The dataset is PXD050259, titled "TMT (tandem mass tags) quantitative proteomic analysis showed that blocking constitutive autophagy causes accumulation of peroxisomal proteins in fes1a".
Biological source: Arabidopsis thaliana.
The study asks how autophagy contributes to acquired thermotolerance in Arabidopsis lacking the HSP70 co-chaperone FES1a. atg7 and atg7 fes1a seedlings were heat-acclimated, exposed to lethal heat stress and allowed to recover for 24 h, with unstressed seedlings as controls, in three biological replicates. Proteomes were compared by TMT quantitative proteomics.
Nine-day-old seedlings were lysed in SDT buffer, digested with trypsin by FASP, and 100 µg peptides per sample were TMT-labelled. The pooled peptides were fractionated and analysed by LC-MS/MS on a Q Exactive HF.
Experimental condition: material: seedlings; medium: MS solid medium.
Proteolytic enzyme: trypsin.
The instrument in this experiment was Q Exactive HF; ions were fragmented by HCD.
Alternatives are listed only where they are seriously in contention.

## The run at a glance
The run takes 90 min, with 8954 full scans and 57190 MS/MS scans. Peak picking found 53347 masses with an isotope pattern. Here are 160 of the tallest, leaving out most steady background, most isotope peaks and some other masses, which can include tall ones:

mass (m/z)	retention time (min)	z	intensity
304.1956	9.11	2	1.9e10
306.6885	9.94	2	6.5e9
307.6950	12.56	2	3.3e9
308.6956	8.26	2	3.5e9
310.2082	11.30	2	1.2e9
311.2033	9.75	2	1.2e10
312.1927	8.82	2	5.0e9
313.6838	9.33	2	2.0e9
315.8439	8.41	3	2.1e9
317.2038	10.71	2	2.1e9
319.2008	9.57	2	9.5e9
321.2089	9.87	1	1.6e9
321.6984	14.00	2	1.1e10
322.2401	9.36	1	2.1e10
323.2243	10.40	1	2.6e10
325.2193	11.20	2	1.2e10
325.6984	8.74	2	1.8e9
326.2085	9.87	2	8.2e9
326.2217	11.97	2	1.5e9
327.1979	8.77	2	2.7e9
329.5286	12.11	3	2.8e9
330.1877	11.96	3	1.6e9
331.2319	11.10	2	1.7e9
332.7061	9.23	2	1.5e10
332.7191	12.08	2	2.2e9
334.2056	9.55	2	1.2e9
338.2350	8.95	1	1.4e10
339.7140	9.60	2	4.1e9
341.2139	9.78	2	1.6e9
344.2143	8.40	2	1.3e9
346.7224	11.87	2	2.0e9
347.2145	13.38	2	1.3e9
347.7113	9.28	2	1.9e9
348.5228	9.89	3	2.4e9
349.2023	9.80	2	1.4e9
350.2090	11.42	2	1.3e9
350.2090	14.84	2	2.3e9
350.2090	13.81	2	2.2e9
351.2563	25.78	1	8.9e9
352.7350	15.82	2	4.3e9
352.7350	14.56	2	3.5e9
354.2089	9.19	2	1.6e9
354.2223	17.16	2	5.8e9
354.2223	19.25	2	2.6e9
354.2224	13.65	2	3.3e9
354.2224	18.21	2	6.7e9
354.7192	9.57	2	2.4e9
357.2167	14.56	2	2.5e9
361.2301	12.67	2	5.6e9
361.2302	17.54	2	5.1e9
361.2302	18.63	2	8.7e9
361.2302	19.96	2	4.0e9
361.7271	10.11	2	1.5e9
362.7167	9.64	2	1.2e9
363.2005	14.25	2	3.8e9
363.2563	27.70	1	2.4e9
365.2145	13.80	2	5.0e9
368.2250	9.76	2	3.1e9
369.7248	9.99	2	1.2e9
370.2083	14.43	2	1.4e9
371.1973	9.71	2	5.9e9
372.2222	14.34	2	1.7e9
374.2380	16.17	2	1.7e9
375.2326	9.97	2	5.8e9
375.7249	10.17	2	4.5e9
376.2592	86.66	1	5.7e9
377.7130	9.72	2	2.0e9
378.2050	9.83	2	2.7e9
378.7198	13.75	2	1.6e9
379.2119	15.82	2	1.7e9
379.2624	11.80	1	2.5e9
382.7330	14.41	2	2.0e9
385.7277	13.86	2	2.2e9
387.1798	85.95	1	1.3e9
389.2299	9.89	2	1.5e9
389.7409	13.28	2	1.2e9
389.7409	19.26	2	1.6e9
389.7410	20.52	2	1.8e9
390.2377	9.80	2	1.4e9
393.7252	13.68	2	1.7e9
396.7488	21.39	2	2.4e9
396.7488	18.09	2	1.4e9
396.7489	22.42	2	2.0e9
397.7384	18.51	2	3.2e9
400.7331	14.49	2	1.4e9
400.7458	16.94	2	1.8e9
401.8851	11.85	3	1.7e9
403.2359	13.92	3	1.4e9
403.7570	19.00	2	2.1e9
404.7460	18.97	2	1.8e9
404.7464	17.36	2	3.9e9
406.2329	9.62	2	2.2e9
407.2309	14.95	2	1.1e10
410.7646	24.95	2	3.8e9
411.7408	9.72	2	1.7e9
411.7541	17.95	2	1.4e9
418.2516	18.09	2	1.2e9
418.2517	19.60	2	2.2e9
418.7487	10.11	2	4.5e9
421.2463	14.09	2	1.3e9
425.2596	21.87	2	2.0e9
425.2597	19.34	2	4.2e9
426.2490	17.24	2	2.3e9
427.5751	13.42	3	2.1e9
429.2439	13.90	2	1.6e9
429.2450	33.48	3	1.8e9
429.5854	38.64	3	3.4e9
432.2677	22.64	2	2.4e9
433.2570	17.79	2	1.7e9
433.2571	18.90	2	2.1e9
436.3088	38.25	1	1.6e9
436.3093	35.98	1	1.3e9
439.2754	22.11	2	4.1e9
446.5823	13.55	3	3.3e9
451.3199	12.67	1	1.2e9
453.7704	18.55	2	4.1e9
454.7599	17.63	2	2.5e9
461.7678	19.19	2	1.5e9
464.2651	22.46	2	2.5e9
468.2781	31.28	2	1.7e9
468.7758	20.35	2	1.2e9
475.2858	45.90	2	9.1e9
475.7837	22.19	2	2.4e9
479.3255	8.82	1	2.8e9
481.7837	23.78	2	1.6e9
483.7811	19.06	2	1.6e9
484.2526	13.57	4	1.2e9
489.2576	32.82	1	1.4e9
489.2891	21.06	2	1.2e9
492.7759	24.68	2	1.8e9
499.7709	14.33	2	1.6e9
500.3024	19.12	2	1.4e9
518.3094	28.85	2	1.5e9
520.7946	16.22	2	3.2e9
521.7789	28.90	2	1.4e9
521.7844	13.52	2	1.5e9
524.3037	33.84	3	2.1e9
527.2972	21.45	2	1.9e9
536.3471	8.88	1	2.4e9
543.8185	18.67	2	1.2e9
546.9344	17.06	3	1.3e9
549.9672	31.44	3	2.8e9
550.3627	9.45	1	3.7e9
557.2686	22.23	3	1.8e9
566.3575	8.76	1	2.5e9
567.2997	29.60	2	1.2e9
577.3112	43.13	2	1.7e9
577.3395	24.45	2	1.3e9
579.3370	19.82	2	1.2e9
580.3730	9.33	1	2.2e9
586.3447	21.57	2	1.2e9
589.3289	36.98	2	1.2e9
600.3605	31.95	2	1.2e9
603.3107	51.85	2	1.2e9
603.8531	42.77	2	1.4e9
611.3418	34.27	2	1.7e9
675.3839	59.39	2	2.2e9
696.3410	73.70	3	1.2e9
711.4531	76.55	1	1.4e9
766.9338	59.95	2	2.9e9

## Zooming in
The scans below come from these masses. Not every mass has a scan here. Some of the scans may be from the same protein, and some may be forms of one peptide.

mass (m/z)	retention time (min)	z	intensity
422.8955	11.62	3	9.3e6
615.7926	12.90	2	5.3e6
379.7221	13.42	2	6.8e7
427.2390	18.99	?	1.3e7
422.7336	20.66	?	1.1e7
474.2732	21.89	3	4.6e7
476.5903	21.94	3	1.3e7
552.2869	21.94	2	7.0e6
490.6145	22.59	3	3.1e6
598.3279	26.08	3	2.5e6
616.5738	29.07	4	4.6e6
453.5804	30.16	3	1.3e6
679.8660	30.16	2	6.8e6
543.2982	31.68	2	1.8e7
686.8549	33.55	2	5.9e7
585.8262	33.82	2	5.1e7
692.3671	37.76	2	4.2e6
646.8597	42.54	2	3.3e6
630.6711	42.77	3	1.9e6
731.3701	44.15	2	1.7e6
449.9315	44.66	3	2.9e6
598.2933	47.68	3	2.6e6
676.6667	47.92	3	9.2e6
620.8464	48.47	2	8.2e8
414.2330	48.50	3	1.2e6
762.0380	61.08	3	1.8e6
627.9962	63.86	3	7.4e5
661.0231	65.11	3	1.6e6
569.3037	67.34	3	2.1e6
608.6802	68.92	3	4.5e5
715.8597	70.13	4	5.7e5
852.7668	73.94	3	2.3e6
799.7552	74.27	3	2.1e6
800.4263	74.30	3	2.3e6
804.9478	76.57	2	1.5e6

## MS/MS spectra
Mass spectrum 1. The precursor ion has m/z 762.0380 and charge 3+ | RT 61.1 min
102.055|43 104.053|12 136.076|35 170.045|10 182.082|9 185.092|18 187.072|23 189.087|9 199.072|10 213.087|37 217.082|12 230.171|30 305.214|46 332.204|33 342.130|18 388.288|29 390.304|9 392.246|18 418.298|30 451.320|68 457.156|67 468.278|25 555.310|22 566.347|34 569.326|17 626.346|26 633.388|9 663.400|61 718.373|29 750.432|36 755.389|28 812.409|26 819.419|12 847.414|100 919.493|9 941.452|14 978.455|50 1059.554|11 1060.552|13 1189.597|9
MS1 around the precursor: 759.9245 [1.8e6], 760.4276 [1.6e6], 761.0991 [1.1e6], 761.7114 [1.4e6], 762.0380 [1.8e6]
Proposed peptide: (tmtpro)-SYYEMPDEDVSPDK(tmtpro) with an M+1 precursor (prob. 0.99)
Matched peaks:
451.32: y1
566.35: y2
663.40: y3
332.20: y3++
750.43: y4
392.25: b1
555.31: b2
718.37: b3
847.41: b4
978.46: b5
819.42: a4
185.09: SP internal
213.09: PD internal
342.13: PDE internal
457.16: PDED internal
102.06: imm E
104.05: imm M
136.08: imm Y
305.21: intact tag

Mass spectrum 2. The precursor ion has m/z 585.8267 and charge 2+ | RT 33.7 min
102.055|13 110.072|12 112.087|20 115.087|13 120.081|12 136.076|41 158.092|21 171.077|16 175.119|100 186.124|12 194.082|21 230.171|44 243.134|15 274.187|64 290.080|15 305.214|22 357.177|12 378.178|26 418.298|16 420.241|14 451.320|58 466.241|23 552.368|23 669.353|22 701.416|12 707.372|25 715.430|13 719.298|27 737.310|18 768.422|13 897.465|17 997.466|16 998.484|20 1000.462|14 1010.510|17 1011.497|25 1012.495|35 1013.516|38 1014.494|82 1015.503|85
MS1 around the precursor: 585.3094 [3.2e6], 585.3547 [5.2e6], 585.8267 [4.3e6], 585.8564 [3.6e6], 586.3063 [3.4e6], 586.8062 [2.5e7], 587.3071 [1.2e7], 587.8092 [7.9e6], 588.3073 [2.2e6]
Proposed peptide: (tmtpro)-GYSGVEVR (prob. 0.98)
Matched peaks:
175.12: y1
274.19: y2
669.35: b4
768.42: b5
897.47: b6
158.09: y1-NH3
102.06: imm E
112.09: imm R-NH3
136.08: imm Y
305.21: intact tag

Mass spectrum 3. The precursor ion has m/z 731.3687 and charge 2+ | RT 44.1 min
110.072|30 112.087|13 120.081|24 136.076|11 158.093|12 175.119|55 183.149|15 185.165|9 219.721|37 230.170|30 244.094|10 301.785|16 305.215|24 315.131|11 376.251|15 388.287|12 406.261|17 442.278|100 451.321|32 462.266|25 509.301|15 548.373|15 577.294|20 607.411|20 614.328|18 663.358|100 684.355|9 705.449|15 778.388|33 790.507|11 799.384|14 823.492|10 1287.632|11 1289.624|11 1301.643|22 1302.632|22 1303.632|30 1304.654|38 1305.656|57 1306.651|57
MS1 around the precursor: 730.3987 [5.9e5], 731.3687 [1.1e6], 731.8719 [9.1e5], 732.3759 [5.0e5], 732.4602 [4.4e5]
Proposed peptide: (tmtpro)-TYDDGQGFVR (prob. 0.65)
Matched peaks:
175.12: y1
663.36: y6
778.39: y7
406.26: b1
684.36: b3
799.38: b4
1287.63: b9
158.09: y1-NH3
112.09: imm R-NH3
120.08: imm F
136.08: imm Y
305.22: intact tag

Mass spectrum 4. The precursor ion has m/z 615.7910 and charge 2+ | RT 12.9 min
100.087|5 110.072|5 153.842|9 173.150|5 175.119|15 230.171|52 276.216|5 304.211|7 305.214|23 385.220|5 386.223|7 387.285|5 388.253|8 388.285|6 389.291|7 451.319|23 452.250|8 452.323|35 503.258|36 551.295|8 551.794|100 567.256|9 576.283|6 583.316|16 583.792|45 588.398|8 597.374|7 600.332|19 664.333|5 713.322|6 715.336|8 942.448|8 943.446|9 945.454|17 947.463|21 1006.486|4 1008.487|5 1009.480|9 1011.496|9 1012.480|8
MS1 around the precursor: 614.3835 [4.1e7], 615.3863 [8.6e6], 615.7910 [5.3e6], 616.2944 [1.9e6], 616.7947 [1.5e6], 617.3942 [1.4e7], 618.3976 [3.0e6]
Proposed peptide: (tmtpro)-M(ox)PDTGSM(ox)R (prob. 0.30)
Matched peaks:
175.12: y1
567.26: y5
452.25: b1
664.33: b3
503.26: y5-CH4SO
715.34: y7-CH4SO
600.33: b3-CH4SO
583.79: precursor-CH4SO++
305.21: intact tag

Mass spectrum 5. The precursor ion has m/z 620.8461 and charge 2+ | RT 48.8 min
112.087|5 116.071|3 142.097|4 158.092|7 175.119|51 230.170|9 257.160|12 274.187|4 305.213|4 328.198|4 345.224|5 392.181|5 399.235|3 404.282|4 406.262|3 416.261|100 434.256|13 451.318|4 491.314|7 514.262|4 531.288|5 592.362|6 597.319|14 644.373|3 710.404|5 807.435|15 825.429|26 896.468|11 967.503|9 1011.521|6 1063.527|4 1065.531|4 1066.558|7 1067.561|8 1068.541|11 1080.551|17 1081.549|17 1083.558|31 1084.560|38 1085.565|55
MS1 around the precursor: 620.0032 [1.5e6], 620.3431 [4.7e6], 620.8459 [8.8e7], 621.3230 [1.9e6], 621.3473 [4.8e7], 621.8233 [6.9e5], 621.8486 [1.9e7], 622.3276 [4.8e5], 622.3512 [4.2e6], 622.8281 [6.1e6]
Proposed peptide: (tmtpro)-EYIDAAVR (prob. 0.99)
Matched peaks:
175.12: y1
274.19: y2
345.22: y3
416.26: y4
531.29: y5
644.37: y6
807.44: y7
434.26: b1
597.32: b2
710.40: b3
825.43: b4
896.47: b5
967.50: b6
158.09: y1-NH3
257.16: y2-NH3
328.20: y3-NH3
399.24: y4-NH3
514.26: y5-NH3
406.26: a1
392.18: YID internal
112.09: imm R-NH3
305.21: intact tag

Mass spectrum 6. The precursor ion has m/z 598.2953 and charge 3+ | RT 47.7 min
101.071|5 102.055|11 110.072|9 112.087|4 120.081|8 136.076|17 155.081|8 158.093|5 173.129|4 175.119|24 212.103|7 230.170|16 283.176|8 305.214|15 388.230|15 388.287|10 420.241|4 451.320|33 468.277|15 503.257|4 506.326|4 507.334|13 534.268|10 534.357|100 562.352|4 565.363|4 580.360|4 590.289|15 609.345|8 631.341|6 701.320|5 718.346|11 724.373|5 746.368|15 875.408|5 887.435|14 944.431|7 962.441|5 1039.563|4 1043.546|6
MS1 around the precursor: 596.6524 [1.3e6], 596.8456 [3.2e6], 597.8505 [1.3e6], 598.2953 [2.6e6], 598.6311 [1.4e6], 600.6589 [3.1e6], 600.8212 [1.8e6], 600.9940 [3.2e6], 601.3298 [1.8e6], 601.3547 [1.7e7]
Proposed peptide: (tmtpro)-YYDESLQSDAAAR (prob. 0.99)
Matched peaks:
175.12: y1
388.23: y4
503.26: y5
590.29: y6
718.35: y7
468.28: b1
631.34: b2
746.37: b3
875.41: b4
962.44: b5
158.09: y1-NH3
701.32: y7-NH3
944.43: b5-H2O
101.07: imm Q
102.06: imm E
112.09: imm R-NH3
136.08: imm Y
305.21: intact tag

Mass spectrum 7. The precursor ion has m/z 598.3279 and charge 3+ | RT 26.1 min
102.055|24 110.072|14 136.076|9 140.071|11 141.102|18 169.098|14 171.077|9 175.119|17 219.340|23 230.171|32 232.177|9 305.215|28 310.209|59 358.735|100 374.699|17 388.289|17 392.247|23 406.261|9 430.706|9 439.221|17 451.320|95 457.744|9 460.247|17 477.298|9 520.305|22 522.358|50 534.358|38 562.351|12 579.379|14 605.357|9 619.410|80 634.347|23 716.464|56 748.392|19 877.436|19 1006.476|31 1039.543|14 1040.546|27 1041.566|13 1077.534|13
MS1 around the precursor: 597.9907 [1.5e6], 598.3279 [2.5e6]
Proposed peptide: (tmtpro)-SQNNEEAPPAK(tmtpro) (prob. 0.99)
Matched peaks:
451.32: y1
522.36: y2
619.41: y3
310.21: y3++
716.46: y4
358.74: y4++
392.25: b1
520.31: b2
634.35: b3
748.39: b4
877.44: b5
1006.48: b6
141.10: AP-CO internal
169.10: AP internal
102.06: imm E
305.22: intact tag

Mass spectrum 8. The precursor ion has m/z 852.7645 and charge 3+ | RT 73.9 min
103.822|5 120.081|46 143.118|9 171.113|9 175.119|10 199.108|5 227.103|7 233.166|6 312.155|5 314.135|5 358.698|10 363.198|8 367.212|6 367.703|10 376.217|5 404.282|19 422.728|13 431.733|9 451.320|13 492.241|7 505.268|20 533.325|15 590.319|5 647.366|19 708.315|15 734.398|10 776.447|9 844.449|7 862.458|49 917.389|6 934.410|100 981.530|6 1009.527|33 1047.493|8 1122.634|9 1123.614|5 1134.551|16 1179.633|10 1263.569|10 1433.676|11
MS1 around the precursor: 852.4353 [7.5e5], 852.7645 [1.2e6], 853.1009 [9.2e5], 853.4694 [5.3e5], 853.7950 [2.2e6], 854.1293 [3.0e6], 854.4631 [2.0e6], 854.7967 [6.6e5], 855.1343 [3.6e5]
Proposed peptide: (tmtpro)-VENSQFIGLESIPESEESTR with an M+1 precursor (prob. 0.99)
Matched peaks:
175.12: y1
363.20: y3
492.24: y4
708.32: y6
934.41: y8
1047.49: y9
1263.57: y11
1433.68: y13
404.28: b1
533.33: b2
647.37: b3
734.40: b4
862.46: b5
1009.53: b6
1179.63: b8
917.39: y8-NH3
844.45: b5-H2O
981.53: a6
143.12: IG-CO internal
171.11: IG internal
199.11: PE-CO internal
227.10: PE internal
314.14: PES internal
120.08: imm F

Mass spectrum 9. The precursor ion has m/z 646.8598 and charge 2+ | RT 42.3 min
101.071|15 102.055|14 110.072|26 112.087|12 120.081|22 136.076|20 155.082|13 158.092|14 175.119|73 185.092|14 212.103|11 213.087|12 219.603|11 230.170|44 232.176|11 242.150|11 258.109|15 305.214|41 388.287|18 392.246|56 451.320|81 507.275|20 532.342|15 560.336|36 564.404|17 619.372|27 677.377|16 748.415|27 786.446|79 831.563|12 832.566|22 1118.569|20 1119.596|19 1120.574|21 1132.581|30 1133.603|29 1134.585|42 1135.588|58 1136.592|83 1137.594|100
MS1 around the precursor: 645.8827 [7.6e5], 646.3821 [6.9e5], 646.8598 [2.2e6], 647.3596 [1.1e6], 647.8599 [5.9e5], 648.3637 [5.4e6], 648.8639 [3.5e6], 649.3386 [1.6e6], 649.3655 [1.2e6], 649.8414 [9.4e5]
Proposed peptide: (tmtpro)-SDLGALQER (prob. 0.99)
Matched peaks:
175.12: y1
786.45: y7
392.25: b1
507.28: b2
677.38: b4
748.42: b5
158.09: y1-NH3
242.15: LGA internal
101.07: imm Q
102.06: imm E
112.09: imm R-NH3
305.21: intact tag

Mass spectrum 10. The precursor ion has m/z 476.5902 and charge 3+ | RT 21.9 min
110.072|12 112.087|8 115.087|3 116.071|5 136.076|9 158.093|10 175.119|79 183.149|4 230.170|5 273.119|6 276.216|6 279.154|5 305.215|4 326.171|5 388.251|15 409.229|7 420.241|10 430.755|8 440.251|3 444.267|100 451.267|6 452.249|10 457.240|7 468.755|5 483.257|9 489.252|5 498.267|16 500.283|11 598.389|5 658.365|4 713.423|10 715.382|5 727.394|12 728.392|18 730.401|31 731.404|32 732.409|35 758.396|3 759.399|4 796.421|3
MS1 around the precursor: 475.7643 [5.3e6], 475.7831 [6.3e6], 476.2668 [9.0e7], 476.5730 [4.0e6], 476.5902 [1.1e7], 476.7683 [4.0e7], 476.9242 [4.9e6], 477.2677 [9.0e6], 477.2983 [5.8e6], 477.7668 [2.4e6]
Proposed peptide: (tmtpro)-TREGNDLYR (prob. 0.90)
Matched peaks:
175.12: y1
451.27: y3
489.25: b6++
158.09: y1-NH3
731.40: b4-NH3
112.09: imm R-NH3
136.08: imm Y
305.22: intact tag

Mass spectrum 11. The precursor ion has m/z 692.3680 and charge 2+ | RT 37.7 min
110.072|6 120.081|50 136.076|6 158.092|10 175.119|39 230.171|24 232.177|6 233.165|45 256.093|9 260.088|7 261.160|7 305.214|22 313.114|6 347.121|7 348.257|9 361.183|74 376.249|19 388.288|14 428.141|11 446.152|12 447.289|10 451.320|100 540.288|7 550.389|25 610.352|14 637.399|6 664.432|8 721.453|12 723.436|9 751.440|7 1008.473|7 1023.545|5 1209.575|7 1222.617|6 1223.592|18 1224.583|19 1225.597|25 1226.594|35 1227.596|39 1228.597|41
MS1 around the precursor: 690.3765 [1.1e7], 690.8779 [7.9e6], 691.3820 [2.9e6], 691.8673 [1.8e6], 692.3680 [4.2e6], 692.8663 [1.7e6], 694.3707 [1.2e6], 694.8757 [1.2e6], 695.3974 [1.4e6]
Proposed peptide: (tmtpro)-AAYLANDGER (prob. 0.90)
Matched peaks:
175.12: y1
361.18: y3
1008.47: y9
376.25: b1
447.29: b2
610.35: b3
723.44: b4
1023.55: b7
158.09: y1-NH3
348.26: a1
136.08: imm Y
305.21: intact tag

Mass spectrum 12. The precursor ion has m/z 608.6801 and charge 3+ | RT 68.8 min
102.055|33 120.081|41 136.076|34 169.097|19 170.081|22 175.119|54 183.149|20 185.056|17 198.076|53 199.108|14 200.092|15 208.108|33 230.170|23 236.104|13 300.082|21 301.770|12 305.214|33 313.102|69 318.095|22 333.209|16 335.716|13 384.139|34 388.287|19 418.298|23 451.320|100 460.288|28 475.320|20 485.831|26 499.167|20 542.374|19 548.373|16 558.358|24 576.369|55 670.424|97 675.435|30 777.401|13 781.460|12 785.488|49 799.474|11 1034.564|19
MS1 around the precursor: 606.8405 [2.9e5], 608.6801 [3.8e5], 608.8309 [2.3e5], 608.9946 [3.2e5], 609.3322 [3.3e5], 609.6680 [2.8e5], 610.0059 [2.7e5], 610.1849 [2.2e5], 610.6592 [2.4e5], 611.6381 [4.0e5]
Proposed peptide: no peptide assigned

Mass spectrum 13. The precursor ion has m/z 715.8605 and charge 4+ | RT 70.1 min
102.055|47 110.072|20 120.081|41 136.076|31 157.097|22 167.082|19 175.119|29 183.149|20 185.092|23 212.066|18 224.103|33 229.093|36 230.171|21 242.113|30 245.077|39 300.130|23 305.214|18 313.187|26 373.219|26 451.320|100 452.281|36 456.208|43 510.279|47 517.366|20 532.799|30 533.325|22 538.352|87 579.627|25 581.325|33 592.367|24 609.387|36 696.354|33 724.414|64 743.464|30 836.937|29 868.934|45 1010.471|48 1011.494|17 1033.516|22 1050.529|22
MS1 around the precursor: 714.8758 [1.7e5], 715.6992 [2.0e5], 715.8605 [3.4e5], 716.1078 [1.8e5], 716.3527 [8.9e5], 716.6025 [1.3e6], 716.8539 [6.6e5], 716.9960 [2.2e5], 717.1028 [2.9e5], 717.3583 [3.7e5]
Proposed peptide: (tmtpro)-FEDQEGLPPIM(ox)TSLEVQDHPTR with an M+1 precursor (prob. 0.90)
Matched peaks:
175.12: y1
373.22: y3
510.28: y4
868.93: y15++
579.63: y15+++
452.28: b1
581.33: b2
696.35: b3
1010.47: b6
836.94: y15-CH4SO++
102.06: imm E
110.07: imm H
120.08: imm F
305.21: intact tag

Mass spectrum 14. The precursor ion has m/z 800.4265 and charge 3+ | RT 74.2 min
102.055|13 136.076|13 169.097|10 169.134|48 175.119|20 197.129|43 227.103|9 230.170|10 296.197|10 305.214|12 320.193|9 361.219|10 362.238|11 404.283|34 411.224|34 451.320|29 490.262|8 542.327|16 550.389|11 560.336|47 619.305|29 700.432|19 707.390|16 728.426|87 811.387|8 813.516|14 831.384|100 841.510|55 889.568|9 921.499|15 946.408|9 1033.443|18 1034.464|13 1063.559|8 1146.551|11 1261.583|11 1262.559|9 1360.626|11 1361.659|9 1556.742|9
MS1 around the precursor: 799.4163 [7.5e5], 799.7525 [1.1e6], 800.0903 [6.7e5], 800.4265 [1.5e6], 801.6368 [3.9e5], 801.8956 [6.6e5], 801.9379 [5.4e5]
Proposed peptide: (tmtpro)-GPTPAIPVVDLSDPDEESVR with an M+2 precursor (prob. 0.99)
Matched peaks:
175.12: y1
361.22: y3
490.26: y4
619.31: y5
831.38: y7
946.41: y8
1033.44: y9
1360.63: y12
1556.74: y14
362.24: b1
560.34: b3
728.43: b5
841.51: b6
542.33: b3-H2O
700.43: a5
813.52: a6
169.10: PA internal
169.13: PV-CO internal
197.13: PV internal
296.20: PVV internal
411.22: PVVD internal
102.06: imm E
305.21: intact tag

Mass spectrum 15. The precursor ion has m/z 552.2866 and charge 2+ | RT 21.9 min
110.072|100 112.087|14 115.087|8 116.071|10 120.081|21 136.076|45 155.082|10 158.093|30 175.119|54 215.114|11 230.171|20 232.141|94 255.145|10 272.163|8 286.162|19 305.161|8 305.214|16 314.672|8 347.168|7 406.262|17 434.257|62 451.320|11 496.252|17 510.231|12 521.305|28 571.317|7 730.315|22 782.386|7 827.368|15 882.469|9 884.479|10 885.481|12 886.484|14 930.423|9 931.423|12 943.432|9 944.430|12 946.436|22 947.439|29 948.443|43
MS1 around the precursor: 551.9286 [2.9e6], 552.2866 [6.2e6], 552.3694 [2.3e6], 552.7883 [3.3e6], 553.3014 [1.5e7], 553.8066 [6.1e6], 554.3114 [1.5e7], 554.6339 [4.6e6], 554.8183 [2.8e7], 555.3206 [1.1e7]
Proposed peptide: (tmtpro)-SSESSFR (prob. 0.60)
Matched peaks:
175.12: y1
496.25: y4
782.39: b5
158.09: y1-NH3
305.16: y2-NH3
112.09: imm R-NH3
120.08: imm F
305.21: intact tag
Further peaks fit a co-eluting peptide: (tmtpro)-EHGNSPGYYDGR (3+), giving y2 232.14, y3 347.17, y4 510.23, b2 571.32, y6 730.32, y7 827.37

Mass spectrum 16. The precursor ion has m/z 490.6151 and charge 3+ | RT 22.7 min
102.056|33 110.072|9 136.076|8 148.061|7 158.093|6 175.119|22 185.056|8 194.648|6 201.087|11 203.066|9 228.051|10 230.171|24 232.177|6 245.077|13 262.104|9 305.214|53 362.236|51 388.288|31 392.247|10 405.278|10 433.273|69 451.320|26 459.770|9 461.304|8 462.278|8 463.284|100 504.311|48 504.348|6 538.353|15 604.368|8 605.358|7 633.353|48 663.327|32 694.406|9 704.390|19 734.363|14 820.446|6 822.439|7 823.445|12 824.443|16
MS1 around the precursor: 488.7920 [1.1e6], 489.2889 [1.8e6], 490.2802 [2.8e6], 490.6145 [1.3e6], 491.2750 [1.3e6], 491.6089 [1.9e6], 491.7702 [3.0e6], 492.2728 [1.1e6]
Proposed peptide: (tmtpro)-QAEAAK(tmtpro)NE with an M+1 precursor (prob. 0.99)
Matched peaks:
148.06: y1
262.10: y2
694.41: y3
433.27: b1
504.31: b2
633.35: b3
704.39: b4
604.37: b6++
245.08: y2-NH3
405.28: a1
605.36: a3
102.06: imm E
305.21: intact tag

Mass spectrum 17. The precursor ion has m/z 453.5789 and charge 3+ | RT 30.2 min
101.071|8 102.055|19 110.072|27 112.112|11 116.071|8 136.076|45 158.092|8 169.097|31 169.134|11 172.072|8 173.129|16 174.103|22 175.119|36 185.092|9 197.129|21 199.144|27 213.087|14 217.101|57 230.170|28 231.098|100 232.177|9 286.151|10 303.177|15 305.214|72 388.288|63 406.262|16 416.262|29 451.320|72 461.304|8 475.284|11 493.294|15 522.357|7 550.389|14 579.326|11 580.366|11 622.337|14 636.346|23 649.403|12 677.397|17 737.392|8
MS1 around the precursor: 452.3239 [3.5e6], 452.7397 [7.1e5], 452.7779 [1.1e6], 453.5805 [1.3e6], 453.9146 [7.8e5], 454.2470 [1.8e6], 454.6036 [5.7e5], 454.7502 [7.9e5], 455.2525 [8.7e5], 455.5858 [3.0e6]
Proposed peptide: (tmtpro)-TSETGYIQR (prob. 0.99)
Matched peaks:
175.12: y1
303.18: y2
416.26: y3
579.33: y4
636.35: y5
737.39: y6
406.26: b1
493.29: b2
622.34: b3
158.09: y1-NH3
286.15: y2-NH3
475.28: b2-H2O
101.07: imm Q
102.06: imm E
136.08: imm Y
305.21: intact tag

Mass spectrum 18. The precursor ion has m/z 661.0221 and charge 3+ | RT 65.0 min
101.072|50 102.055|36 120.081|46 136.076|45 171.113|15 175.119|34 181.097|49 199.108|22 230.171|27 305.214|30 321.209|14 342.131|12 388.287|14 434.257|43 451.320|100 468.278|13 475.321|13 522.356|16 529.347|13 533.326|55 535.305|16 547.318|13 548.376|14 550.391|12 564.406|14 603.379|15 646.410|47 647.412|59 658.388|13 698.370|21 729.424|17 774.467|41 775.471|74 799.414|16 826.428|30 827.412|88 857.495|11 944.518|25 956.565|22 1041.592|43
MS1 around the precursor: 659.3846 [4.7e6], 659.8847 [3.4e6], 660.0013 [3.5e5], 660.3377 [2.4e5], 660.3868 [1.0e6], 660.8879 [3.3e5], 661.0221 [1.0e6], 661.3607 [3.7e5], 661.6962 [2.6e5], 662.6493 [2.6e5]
Proposed peptide: (tmtpro)-ETYEIPSQAELIQR (prob. 0.99)
Matched peaks:
175.12: y1
529.35: y4
658.39: y5
729.42: y6
944.52: y8
434.26: b1
535.31: b2
698.37: b3
827.41: b4
799.41: a4
101.07: imm Q
102.06: imm E
136.08: imm Y
305.21: intact tag

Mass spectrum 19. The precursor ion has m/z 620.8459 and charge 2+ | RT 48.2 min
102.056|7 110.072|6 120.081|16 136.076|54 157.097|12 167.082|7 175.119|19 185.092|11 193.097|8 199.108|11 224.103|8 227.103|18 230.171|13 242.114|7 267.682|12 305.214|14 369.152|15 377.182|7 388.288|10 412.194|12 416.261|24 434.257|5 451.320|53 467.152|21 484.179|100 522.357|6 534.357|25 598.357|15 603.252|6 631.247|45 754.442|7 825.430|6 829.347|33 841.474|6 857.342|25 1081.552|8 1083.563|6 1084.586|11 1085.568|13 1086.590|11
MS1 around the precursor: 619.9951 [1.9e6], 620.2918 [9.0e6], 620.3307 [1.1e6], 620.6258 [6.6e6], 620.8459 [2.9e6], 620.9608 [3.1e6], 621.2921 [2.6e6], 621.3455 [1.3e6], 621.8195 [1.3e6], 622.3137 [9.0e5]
The same precursor as scan 5. Recurring here: that scan's b1, b4, y1 and y4.
Proposed peptide: (tmtpro)-EYIDAAVR (prob. 0.90)
Matched peaks:
175.12: y1
416.26: y4
434.26: b1
825.43: b4
102.06: imm E
136.08: imm Y
305.21: intact tag

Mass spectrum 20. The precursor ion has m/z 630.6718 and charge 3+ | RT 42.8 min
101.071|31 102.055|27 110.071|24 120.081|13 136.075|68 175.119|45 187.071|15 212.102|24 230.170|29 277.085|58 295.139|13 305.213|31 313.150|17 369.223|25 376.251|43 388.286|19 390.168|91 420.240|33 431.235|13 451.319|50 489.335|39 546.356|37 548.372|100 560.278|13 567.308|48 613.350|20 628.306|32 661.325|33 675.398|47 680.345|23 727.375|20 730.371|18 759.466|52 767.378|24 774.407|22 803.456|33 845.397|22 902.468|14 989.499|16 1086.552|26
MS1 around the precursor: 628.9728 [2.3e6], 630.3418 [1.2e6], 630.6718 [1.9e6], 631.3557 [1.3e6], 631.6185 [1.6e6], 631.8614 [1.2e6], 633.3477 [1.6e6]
Proposed peptide: (tmtpro)-ALGEQPSQLTEQQR with an M+1 precursor (prob. 0.99)
Matched peaks:
175.12: y1
431.24: y3
560.28: y4
661.33: y5
774.41: y6
902.47: y7
989.50: y8
1086.55: y9
376.25: b1
489.34: b2
546.36: b3
675.40: b4
803.46: b5
295.14: QPS-H2O internal
313.15: QPS internal
101.07: imm Q
102.06: imm E
305.21: intact tag

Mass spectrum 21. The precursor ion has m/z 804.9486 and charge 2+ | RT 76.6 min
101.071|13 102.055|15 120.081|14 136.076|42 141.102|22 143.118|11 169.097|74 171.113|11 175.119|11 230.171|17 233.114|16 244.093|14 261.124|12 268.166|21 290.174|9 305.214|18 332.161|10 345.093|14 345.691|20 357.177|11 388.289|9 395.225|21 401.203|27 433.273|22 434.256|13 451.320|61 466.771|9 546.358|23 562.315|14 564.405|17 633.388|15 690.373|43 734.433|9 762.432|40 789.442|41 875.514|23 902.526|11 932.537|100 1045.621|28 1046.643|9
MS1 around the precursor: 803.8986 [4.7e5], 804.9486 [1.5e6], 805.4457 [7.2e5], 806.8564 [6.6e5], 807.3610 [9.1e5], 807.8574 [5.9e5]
Proposed peptide: (tmtpro)-QISELGIYPAVD (prob. 0.99)
Matched peaks:
233.11: y2
401.20: y4
433.27: b1
546.36: b2
633.39: b3
762.43: b4
875.51: b5
932.54: b6
1045.62: b7
734.43: a4
268.17: PAV internal
332.16: YPA internal
101.07: imm Q
102.06: imm E
136.08: imm Y
305.21: intact tag

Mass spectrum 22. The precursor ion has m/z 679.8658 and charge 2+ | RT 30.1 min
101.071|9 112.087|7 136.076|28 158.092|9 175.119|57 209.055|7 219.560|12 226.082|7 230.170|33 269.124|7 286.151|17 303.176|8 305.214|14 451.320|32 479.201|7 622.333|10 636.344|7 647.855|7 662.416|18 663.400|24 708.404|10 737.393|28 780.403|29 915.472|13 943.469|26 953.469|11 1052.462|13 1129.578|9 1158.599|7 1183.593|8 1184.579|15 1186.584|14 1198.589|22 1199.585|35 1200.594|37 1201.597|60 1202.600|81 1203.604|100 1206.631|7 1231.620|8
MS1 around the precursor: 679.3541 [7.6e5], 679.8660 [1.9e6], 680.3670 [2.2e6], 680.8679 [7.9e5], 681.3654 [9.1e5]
The same neutral mass as scan 17, at another charge and at about the same time. Recurring here: that scan's b3, y1, y2, y5 and y6.
Proposed peptide: (tmtpro)-TSETGYIQR (prob. 0.99)
Matched peaks:
175.12: y1
303.18: y2
636.34: y5
737.39: y6
953.47: y8
622.33: b3
780.40: b5
943.47: b6
158.09: y1-NH3
286.15: y2-NH3
915.47: a6
101.07: imm Q
112.09: imm R-NH3
136.08: imm Y
305.21: intact tag

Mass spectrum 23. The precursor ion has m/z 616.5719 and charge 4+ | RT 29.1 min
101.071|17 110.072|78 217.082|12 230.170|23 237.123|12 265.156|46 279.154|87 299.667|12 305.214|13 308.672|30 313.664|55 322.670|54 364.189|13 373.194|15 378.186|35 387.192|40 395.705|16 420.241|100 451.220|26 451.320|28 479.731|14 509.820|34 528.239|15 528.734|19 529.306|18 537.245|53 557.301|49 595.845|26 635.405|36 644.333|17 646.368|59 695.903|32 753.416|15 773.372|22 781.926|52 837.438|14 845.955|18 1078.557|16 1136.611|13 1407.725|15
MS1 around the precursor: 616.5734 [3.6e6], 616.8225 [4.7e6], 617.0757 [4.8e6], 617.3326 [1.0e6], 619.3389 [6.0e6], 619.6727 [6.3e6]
Proposed peptide: (tmtpro)-DHSEQGDVTGDNIRPSK(tmtpro) (prob. 0.99)
Matched peaks:
451.32: y1
635.41: y3
509.82: y6++
595.85: y8++
646.37: y9++
695.90: y10++
753.42: y11++
781.93: y12++
845.96: y13++
420.24: b1
557.30: b2
279.15: b2++
644.33: b3
322.67: b3++
773.37: b4
387.19: b4++
451.22: b5++
479.73: b6++
537.25: b7++
837.44: y13-NH3++
313.66: b3-H2O++
378.19: b4-H2O++
528.24: b7-H2O++
528.73: b7-NH3++
529.31: a2
217.08: SE internal
101.07: imm Q
110.07: imm H
305.21: intact tag

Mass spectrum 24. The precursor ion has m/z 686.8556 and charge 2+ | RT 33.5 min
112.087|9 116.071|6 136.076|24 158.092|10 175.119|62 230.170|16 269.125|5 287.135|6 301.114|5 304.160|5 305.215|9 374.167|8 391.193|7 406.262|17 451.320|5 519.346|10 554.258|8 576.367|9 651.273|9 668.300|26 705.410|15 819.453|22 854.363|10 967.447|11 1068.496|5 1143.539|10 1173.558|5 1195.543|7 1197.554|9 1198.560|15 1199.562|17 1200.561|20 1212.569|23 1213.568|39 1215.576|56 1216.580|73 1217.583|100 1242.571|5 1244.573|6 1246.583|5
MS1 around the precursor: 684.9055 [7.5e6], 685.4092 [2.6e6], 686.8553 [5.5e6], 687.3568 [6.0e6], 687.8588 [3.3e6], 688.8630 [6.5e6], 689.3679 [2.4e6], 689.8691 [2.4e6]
Proposed peptide: (tmtpro)-TLGENYSER (prob. 0.99)
Matched peaks:
175.12: y1
304.16: y2
391.19: y3
554.26: y4
668.30: y5
854.36: y7
967.45: y8
406.26: b1
519.35: b2
576.37: b3
705.41: b4
819.45: b5
158.09: y1-NH3
287.14: y2-NH3
374.17: y3-NH3
651.27: y5-NH3
301.11: GEN internal
112.09: imm R-NH3
136.08: imm Y
305.22: intact tag

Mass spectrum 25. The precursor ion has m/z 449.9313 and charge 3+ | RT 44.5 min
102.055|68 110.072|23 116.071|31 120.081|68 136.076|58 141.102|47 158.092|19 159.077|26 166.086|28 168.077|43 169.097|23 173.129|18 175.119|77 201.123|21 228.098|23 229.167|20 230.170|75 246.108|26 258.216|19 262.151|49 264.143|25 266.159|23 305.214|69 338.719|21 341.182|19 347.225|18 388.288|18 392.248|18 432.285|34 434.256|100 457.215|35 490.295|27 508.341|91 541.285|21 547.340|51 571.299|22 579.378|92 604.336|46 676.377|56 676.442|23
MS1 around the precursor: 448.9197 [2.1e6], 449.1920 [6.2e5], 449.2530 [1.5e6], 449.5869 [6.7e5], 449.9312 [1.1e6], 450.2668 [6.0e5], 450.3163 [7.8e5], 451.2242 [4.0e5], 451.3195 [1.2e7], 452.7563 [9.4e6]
Proposed peptide: no confident match

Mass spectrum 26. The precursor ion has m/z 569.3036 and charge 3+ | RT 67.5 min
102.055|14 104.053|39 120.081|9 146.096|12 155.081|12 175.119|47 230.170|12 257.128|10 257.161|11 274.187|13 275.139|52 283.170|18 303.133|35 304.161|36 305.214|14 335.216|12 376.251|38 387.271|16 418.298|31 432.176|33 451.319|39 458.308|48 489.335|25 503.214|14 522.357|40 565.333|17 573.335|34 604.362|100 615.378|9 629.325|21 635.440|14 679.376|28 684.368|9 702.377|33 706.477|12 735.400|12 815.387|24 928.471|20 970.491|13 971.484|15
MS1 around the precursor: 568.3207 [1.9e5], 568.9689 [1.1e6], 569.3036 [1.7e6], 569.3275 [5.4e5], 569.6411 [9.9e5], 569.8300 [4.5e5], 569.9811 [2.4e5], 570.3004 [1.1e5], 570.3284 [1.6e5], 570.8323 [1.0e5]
Proposed peptide: (tmtpro)-IM(ox)NVLGEPIDER (prob. 0.90)
Matched peaks:
175.12: y1
304.16: y2
629.33: y5
815.39: y7
928.47: y8
418.30: b1
565.33: b2
679.38: b3
615.38: b3-CH4SO
102.06: imm E
104.05: imm M
305.21: intact tag

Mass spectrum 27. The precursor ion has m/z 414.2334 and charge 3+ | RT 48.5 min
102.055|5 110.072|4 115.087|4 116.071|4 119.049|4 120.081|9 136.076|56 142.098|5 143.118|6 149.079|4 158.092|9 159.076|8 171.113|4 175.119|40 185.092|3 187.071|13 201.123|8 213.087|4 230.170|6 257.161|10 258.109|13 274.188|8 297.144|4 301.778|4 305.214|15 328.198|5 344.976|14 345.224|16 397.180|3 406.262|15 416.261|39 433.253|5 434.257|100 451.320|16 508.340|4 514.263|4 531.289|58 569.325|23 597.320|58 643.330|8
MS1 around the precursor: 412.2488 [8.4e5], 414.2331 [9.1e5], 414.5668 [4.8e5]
Same neutral mass as scan 5, in a different charge state and at about the same time. The peaks in common include that scan's b1, b2, y1, y2, y3, y4 and y5.
Proposed peptide: (tmtpro)-EYIDAAVR (prob. 0.99)
Matched peaks:
175.12: y1
274.19: y2
345.22: y3
416.26: y4
531.29: y5
434.26: b1
597.32: b2
158.09: y1-NH3
257.16: y2-NH3
328.20: y3-NH3
514.26: y5-NH3
406.26: a1
569.33: a2
143.12: AV-CO internal
159.08: DA-CO internal
171.11: AV internal
187.07: DA internal
258.11: DAA internal
102.06: imm E
136.08: imm Y
305.21: intact tag

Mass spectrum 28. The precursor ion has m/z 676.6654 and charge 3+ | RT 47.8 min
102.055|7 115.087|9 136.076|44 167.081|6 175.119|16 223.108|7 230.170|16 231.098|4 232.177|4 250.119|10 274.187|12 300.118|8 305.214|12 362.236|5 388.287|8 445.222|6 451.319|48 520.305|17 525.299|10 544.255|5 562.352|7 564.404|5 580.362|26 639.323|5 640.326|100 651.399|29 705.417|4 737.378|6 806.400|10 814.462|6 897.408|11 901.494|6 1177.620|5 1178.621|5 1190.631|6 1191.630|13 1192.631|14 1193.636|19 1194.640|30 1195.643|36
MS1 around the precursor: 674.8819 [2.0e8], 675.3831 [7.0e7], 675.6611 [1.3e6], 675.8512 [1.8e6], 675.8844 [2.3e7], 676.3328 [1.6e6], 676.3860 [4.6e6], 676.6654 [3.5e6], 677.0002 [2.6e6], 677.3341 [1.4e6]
Proposed peptide: (tmtpro)-GYDPC(cam)TESYAEK(tmtpro) (prob. 0.99)
Matched peaks:
451.32: y1
580.36: y2
651.40: y3
814.46: y4
901.49: y5
362.24: b1
525.30: b2
640.33: b3
737.38: b4
897.41: b5
562.35: y2-H2O
231.10: TE internal
102.06: imm E
136.08: imm Y
305.21: intact tag

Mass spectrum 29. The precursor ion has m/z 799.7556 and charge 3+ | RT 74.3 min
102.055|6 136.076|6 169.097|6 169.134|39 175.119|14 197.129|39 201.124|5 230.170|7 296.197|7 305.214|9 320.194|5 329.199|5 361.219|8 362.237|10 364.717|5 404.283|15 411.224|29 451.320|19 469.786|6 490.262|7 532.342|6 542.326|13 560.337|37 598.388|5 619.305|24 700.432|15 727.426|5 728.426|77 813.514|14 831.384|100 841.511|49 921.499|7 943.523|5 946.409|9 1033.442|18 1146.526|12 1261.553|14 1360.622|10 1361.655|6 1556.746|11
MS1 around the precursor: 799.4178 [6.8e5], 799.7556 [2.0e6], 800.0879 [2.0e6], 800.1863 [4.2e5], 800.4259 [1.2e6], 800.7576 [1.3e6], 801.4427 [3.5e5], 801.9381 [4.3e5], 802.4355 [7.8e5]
Proposed peptide: (tmtpro)-GPTPAIPVVDLSDPDEESVR (prob. 0.99)
Matched peaks:
175.12: y1
361.22: y3
490.26: y4
619.31: y5
831.38: y7
946.41: y8
1033.44: y9
1146.53: y10
1261.55: y11
1360.62: y12
1556.75: y14
362.24: b1
560.34: b3
728.43: b5
841.51: b6
542.33: b3-H2O
532.34: a3
700.43: a5
813.51: a6
169.10: PA internal
169.13: PV-CO internal
197.13: PV internal
201.12: LS internal
296.20: PVV internal
411.22: PVVD internal
102.06: imm E
305.21: intact tag

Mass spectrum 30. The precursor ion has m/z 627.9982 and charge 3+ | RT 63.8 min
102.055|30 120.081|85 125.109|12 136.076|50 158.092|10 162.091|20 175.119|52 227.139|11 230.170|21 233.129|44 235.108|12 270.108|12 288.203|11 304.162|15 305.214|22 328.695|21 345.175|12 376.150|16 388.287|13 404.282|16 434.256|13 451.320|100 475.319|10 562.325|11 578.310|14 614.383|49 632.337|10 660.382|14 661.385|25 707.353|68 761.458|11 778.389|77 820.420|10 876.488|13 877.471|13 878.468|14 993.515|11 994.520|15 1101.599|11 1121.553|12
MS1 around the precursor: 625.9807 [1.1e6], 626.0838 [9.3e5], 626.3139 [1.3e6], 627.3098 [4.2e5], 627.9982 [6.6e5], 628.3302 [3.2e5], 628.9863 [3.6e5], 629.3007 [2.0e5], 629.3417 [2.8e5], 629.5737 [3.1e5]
Proposed peptide: (tmtpro)-EGSEAVEDFYK(tmtpro) (prob. 0.99)
Matched peaks:
451.32: y1
614.38: y2
761.46: y3
434.26: b1
578.31: b3
707.35: b4
778.39: b5
102.06: imm E
120.08: imm F
136.08: imm Y
305.21: intact tag

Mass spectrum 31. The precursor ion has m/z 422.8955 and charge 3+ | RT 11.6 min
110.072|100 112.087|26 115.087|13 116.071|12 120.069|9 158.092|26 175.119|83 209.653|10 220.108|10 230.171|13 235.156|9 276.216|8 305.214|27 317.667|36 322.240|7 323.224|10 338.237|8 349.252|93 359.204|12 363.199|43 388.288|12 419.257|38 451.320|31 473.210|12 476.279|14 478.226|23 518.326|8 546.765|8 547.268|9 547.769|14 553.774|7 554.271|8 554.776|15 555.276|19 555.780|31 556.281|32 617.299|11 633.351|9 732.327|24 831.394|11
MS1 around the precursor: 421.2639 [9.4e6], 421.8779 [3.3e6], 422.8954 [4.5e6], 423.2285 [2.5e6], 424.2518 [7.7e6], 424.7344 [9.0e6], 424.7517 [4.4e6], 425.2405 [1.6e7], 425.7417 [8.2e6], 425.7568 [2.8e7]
Proposed peptide: (tmtpro)-NVDRDTSR (prob. 0.99)
Matched peaks:
175.12: y1
363.20: y3
478.23: y4
317.67: y5++
419.26: b1
518.33: b2
633.35: b3
158.09: y1-NH3
617.30: y5-NH3
732.33: y6-NH3
831.39: y7-NH3
112.09: imm R-NH3
305.21: intact tag

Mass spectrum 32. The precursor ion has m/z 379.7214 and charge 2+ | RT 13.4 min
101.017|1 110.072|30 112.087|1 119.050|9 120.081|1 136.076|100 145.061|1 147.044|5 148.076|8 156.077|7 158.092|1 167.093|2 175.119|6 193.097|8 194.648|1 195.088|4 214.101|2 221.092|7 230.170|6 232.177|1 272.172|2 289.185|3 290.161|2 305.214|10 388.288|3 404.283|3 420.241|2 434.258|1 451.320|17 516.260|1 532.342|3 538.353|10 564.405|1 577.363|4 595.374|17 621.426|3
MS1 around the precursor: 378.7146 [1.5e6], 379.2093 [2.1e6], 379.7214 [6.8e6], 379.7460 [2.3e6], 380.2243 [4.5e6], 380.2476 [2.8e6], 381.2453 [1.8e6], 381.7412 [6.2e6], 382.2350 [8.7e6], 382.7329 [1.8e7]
Proposed peptide: unassigned

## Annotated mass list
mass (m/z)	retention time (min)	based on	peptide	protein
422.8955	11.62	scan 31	(tmtpro)-NVDRDTSR	RH26
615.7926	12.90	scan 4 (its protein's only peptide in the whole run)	(tmtpro)-M(ox)PDTGSM(ox)R (only a guess)	MSSP2, if the peptide is right (rests on one peptide)
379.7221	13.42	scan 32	unknown	-
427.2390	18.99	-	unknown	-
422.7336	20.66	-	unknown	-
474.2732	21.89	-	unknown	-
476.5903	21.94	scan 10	(tmtpro)-TREGNDLYR	At5g08670 (or a close relative)
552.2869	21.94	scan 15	(tmtpro)-SSESSFR (uncertain)	RH26, if the peptide is right
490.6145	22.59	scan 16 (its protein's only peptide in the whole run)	(tmtpro)-QAEAAK(tmtpro)NE with an M+1 precursor	MSSP2 (rests on one peptide)
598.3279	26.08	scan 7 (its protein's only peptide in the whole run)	(tmtpro)-SQNNEEAPPAK(tmtpro)	F16A14.27 (Q9LMF3) (rests on one peptide)
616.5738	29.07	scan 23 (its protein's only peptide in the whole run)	(tmtpro)-DHSEQGDVTGDNIRPSK(tmtpro)	Uncharacterized protein At3g17160 (Q84W99) (rests on one peptide)
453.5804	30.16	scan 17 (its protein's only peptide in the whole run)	(tmtpro)-TSETGYIQR	NRPB1 (rests on one peptide)
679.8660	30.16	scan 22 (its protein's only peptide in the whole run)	(tmtpro)-TSETGYIQR	NRPB1 (rests on one peptide)
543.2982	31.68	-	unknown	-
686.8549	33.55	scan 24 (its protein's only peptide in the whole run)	(tmtpro)-TLGENYSER	PHB2 (rests on one peptide)
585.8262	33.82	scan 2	(tmtpro)-GYSGVEVR	RPS3A (or a close relative)
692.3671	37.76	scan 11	(tmtpro)-AAYLANDGER	DGD2
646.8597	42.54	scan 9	(tmtpro)-SDLGALQER	At5g08670 (or a close relative)
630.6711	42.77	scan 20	(tmtpro)-ALGEQPSQLTEQQR with an M+1 precursor	DGD2
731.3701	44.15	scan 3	(tmtpro)-TYDDGQGFVR (uncertain)	DGD2, if the peptide is right
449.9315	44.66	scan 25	unknown	-
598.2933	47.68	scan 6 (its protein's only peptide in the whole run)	(tmtpro)-YYDESLQSDAAAR	HRD3A (rests on one peptide)
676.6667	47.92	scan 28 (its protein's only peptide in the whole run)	(tmtpro)-GYDPC(cam)TESYAEK(tmtpro)	SCPL24 (rests on one peptide)
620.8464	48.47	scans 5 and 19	(tmtpro)-EYIDAAVR	RPS3A (or a close relative)
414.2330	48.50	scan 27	(tmtpro)-EYIDAAVR	RPS3A (or a close relative)
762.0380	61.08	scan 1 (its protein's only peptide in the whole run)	(tmtpro)-SYYEMPDEDVSPDK(tmtpro) with an M+1 precursor	NRPB1 (rests on one peptide)
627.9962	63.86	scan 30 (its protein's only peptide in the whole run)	(tmtpro)-EGSEAVEDFYK(tmtpro)	CAMTA5 (rests on one peptide)
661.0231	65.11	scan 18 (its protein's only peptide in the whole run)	(tmtpro)-ETYEIPSQAELIQR	Poly [ADP-ribose] polymerase (A0A7G2EWU6) (rests on one peptide)
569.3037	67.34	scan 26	(tmtpro)-IM(ox)NVLGEPIDER	At5g08670 (or a close relative)
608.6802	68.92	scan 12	unknown	-
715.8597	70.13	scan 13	(tmtpro)-FEDQEGLPPIM(ox)TSLEVQDHPTR with an M+1 precursor	At5g08670 (or a close relative)
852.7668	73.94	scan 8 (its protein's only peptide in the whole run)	(tmtpro)-VENSQFIGLESIPESEESTR with an M+1 precursor	TRM9 (rests on one peptide)
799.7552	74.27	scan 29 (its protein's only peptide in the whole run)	(tmtpro)-GPTPAIPVVDLSDPDEESVR	FLS1 (rests on one peptide)
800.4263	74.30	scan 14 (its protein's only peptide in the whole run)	(tmtpro)-GPTPAIPVVDLSDPDEESVR with an M+2 precursor	FLS1 (rests on one peptide)
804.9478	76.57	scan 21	(tmtpro)-QISELGIYPAVD	At5g08670 (or a close relative)

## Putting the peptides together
- Scans 1, 17 and 22: 2 peptides of DNA-directed RNA polymerase II subunit RPB1 (NRPB1, P18616). These scans cover residues 850-858 and 1192-1205 of its 1839 residues.
- Scans 2, 5, 19 and 27: 2 peptides of Small ribosomal subunit protein uS3z (RPS3A, Q9SIP7). These scans cover residues 33-40 and 166-173 of its 250 residues. Each could also come from a close relative.
- Scans 9, 10, 13, 21 and 26: 5 peptides of ATP synthase subunit beta-1, mitochondrial (At5g08670, P83483). These scans cover residues 98-119, 169-180, 265-273, 364-372 and 415-426 of its 556 residues. Each could also come from a close relative.
- Scans 11 and 20: 2 peptides of Digalactosyldiacylglycerol synthase 2, chloroplastic (DGD2, Q8W1S1). These scans cover residues 31-40 and 362-375 of its 473 residues. Scan 3 may belong here too.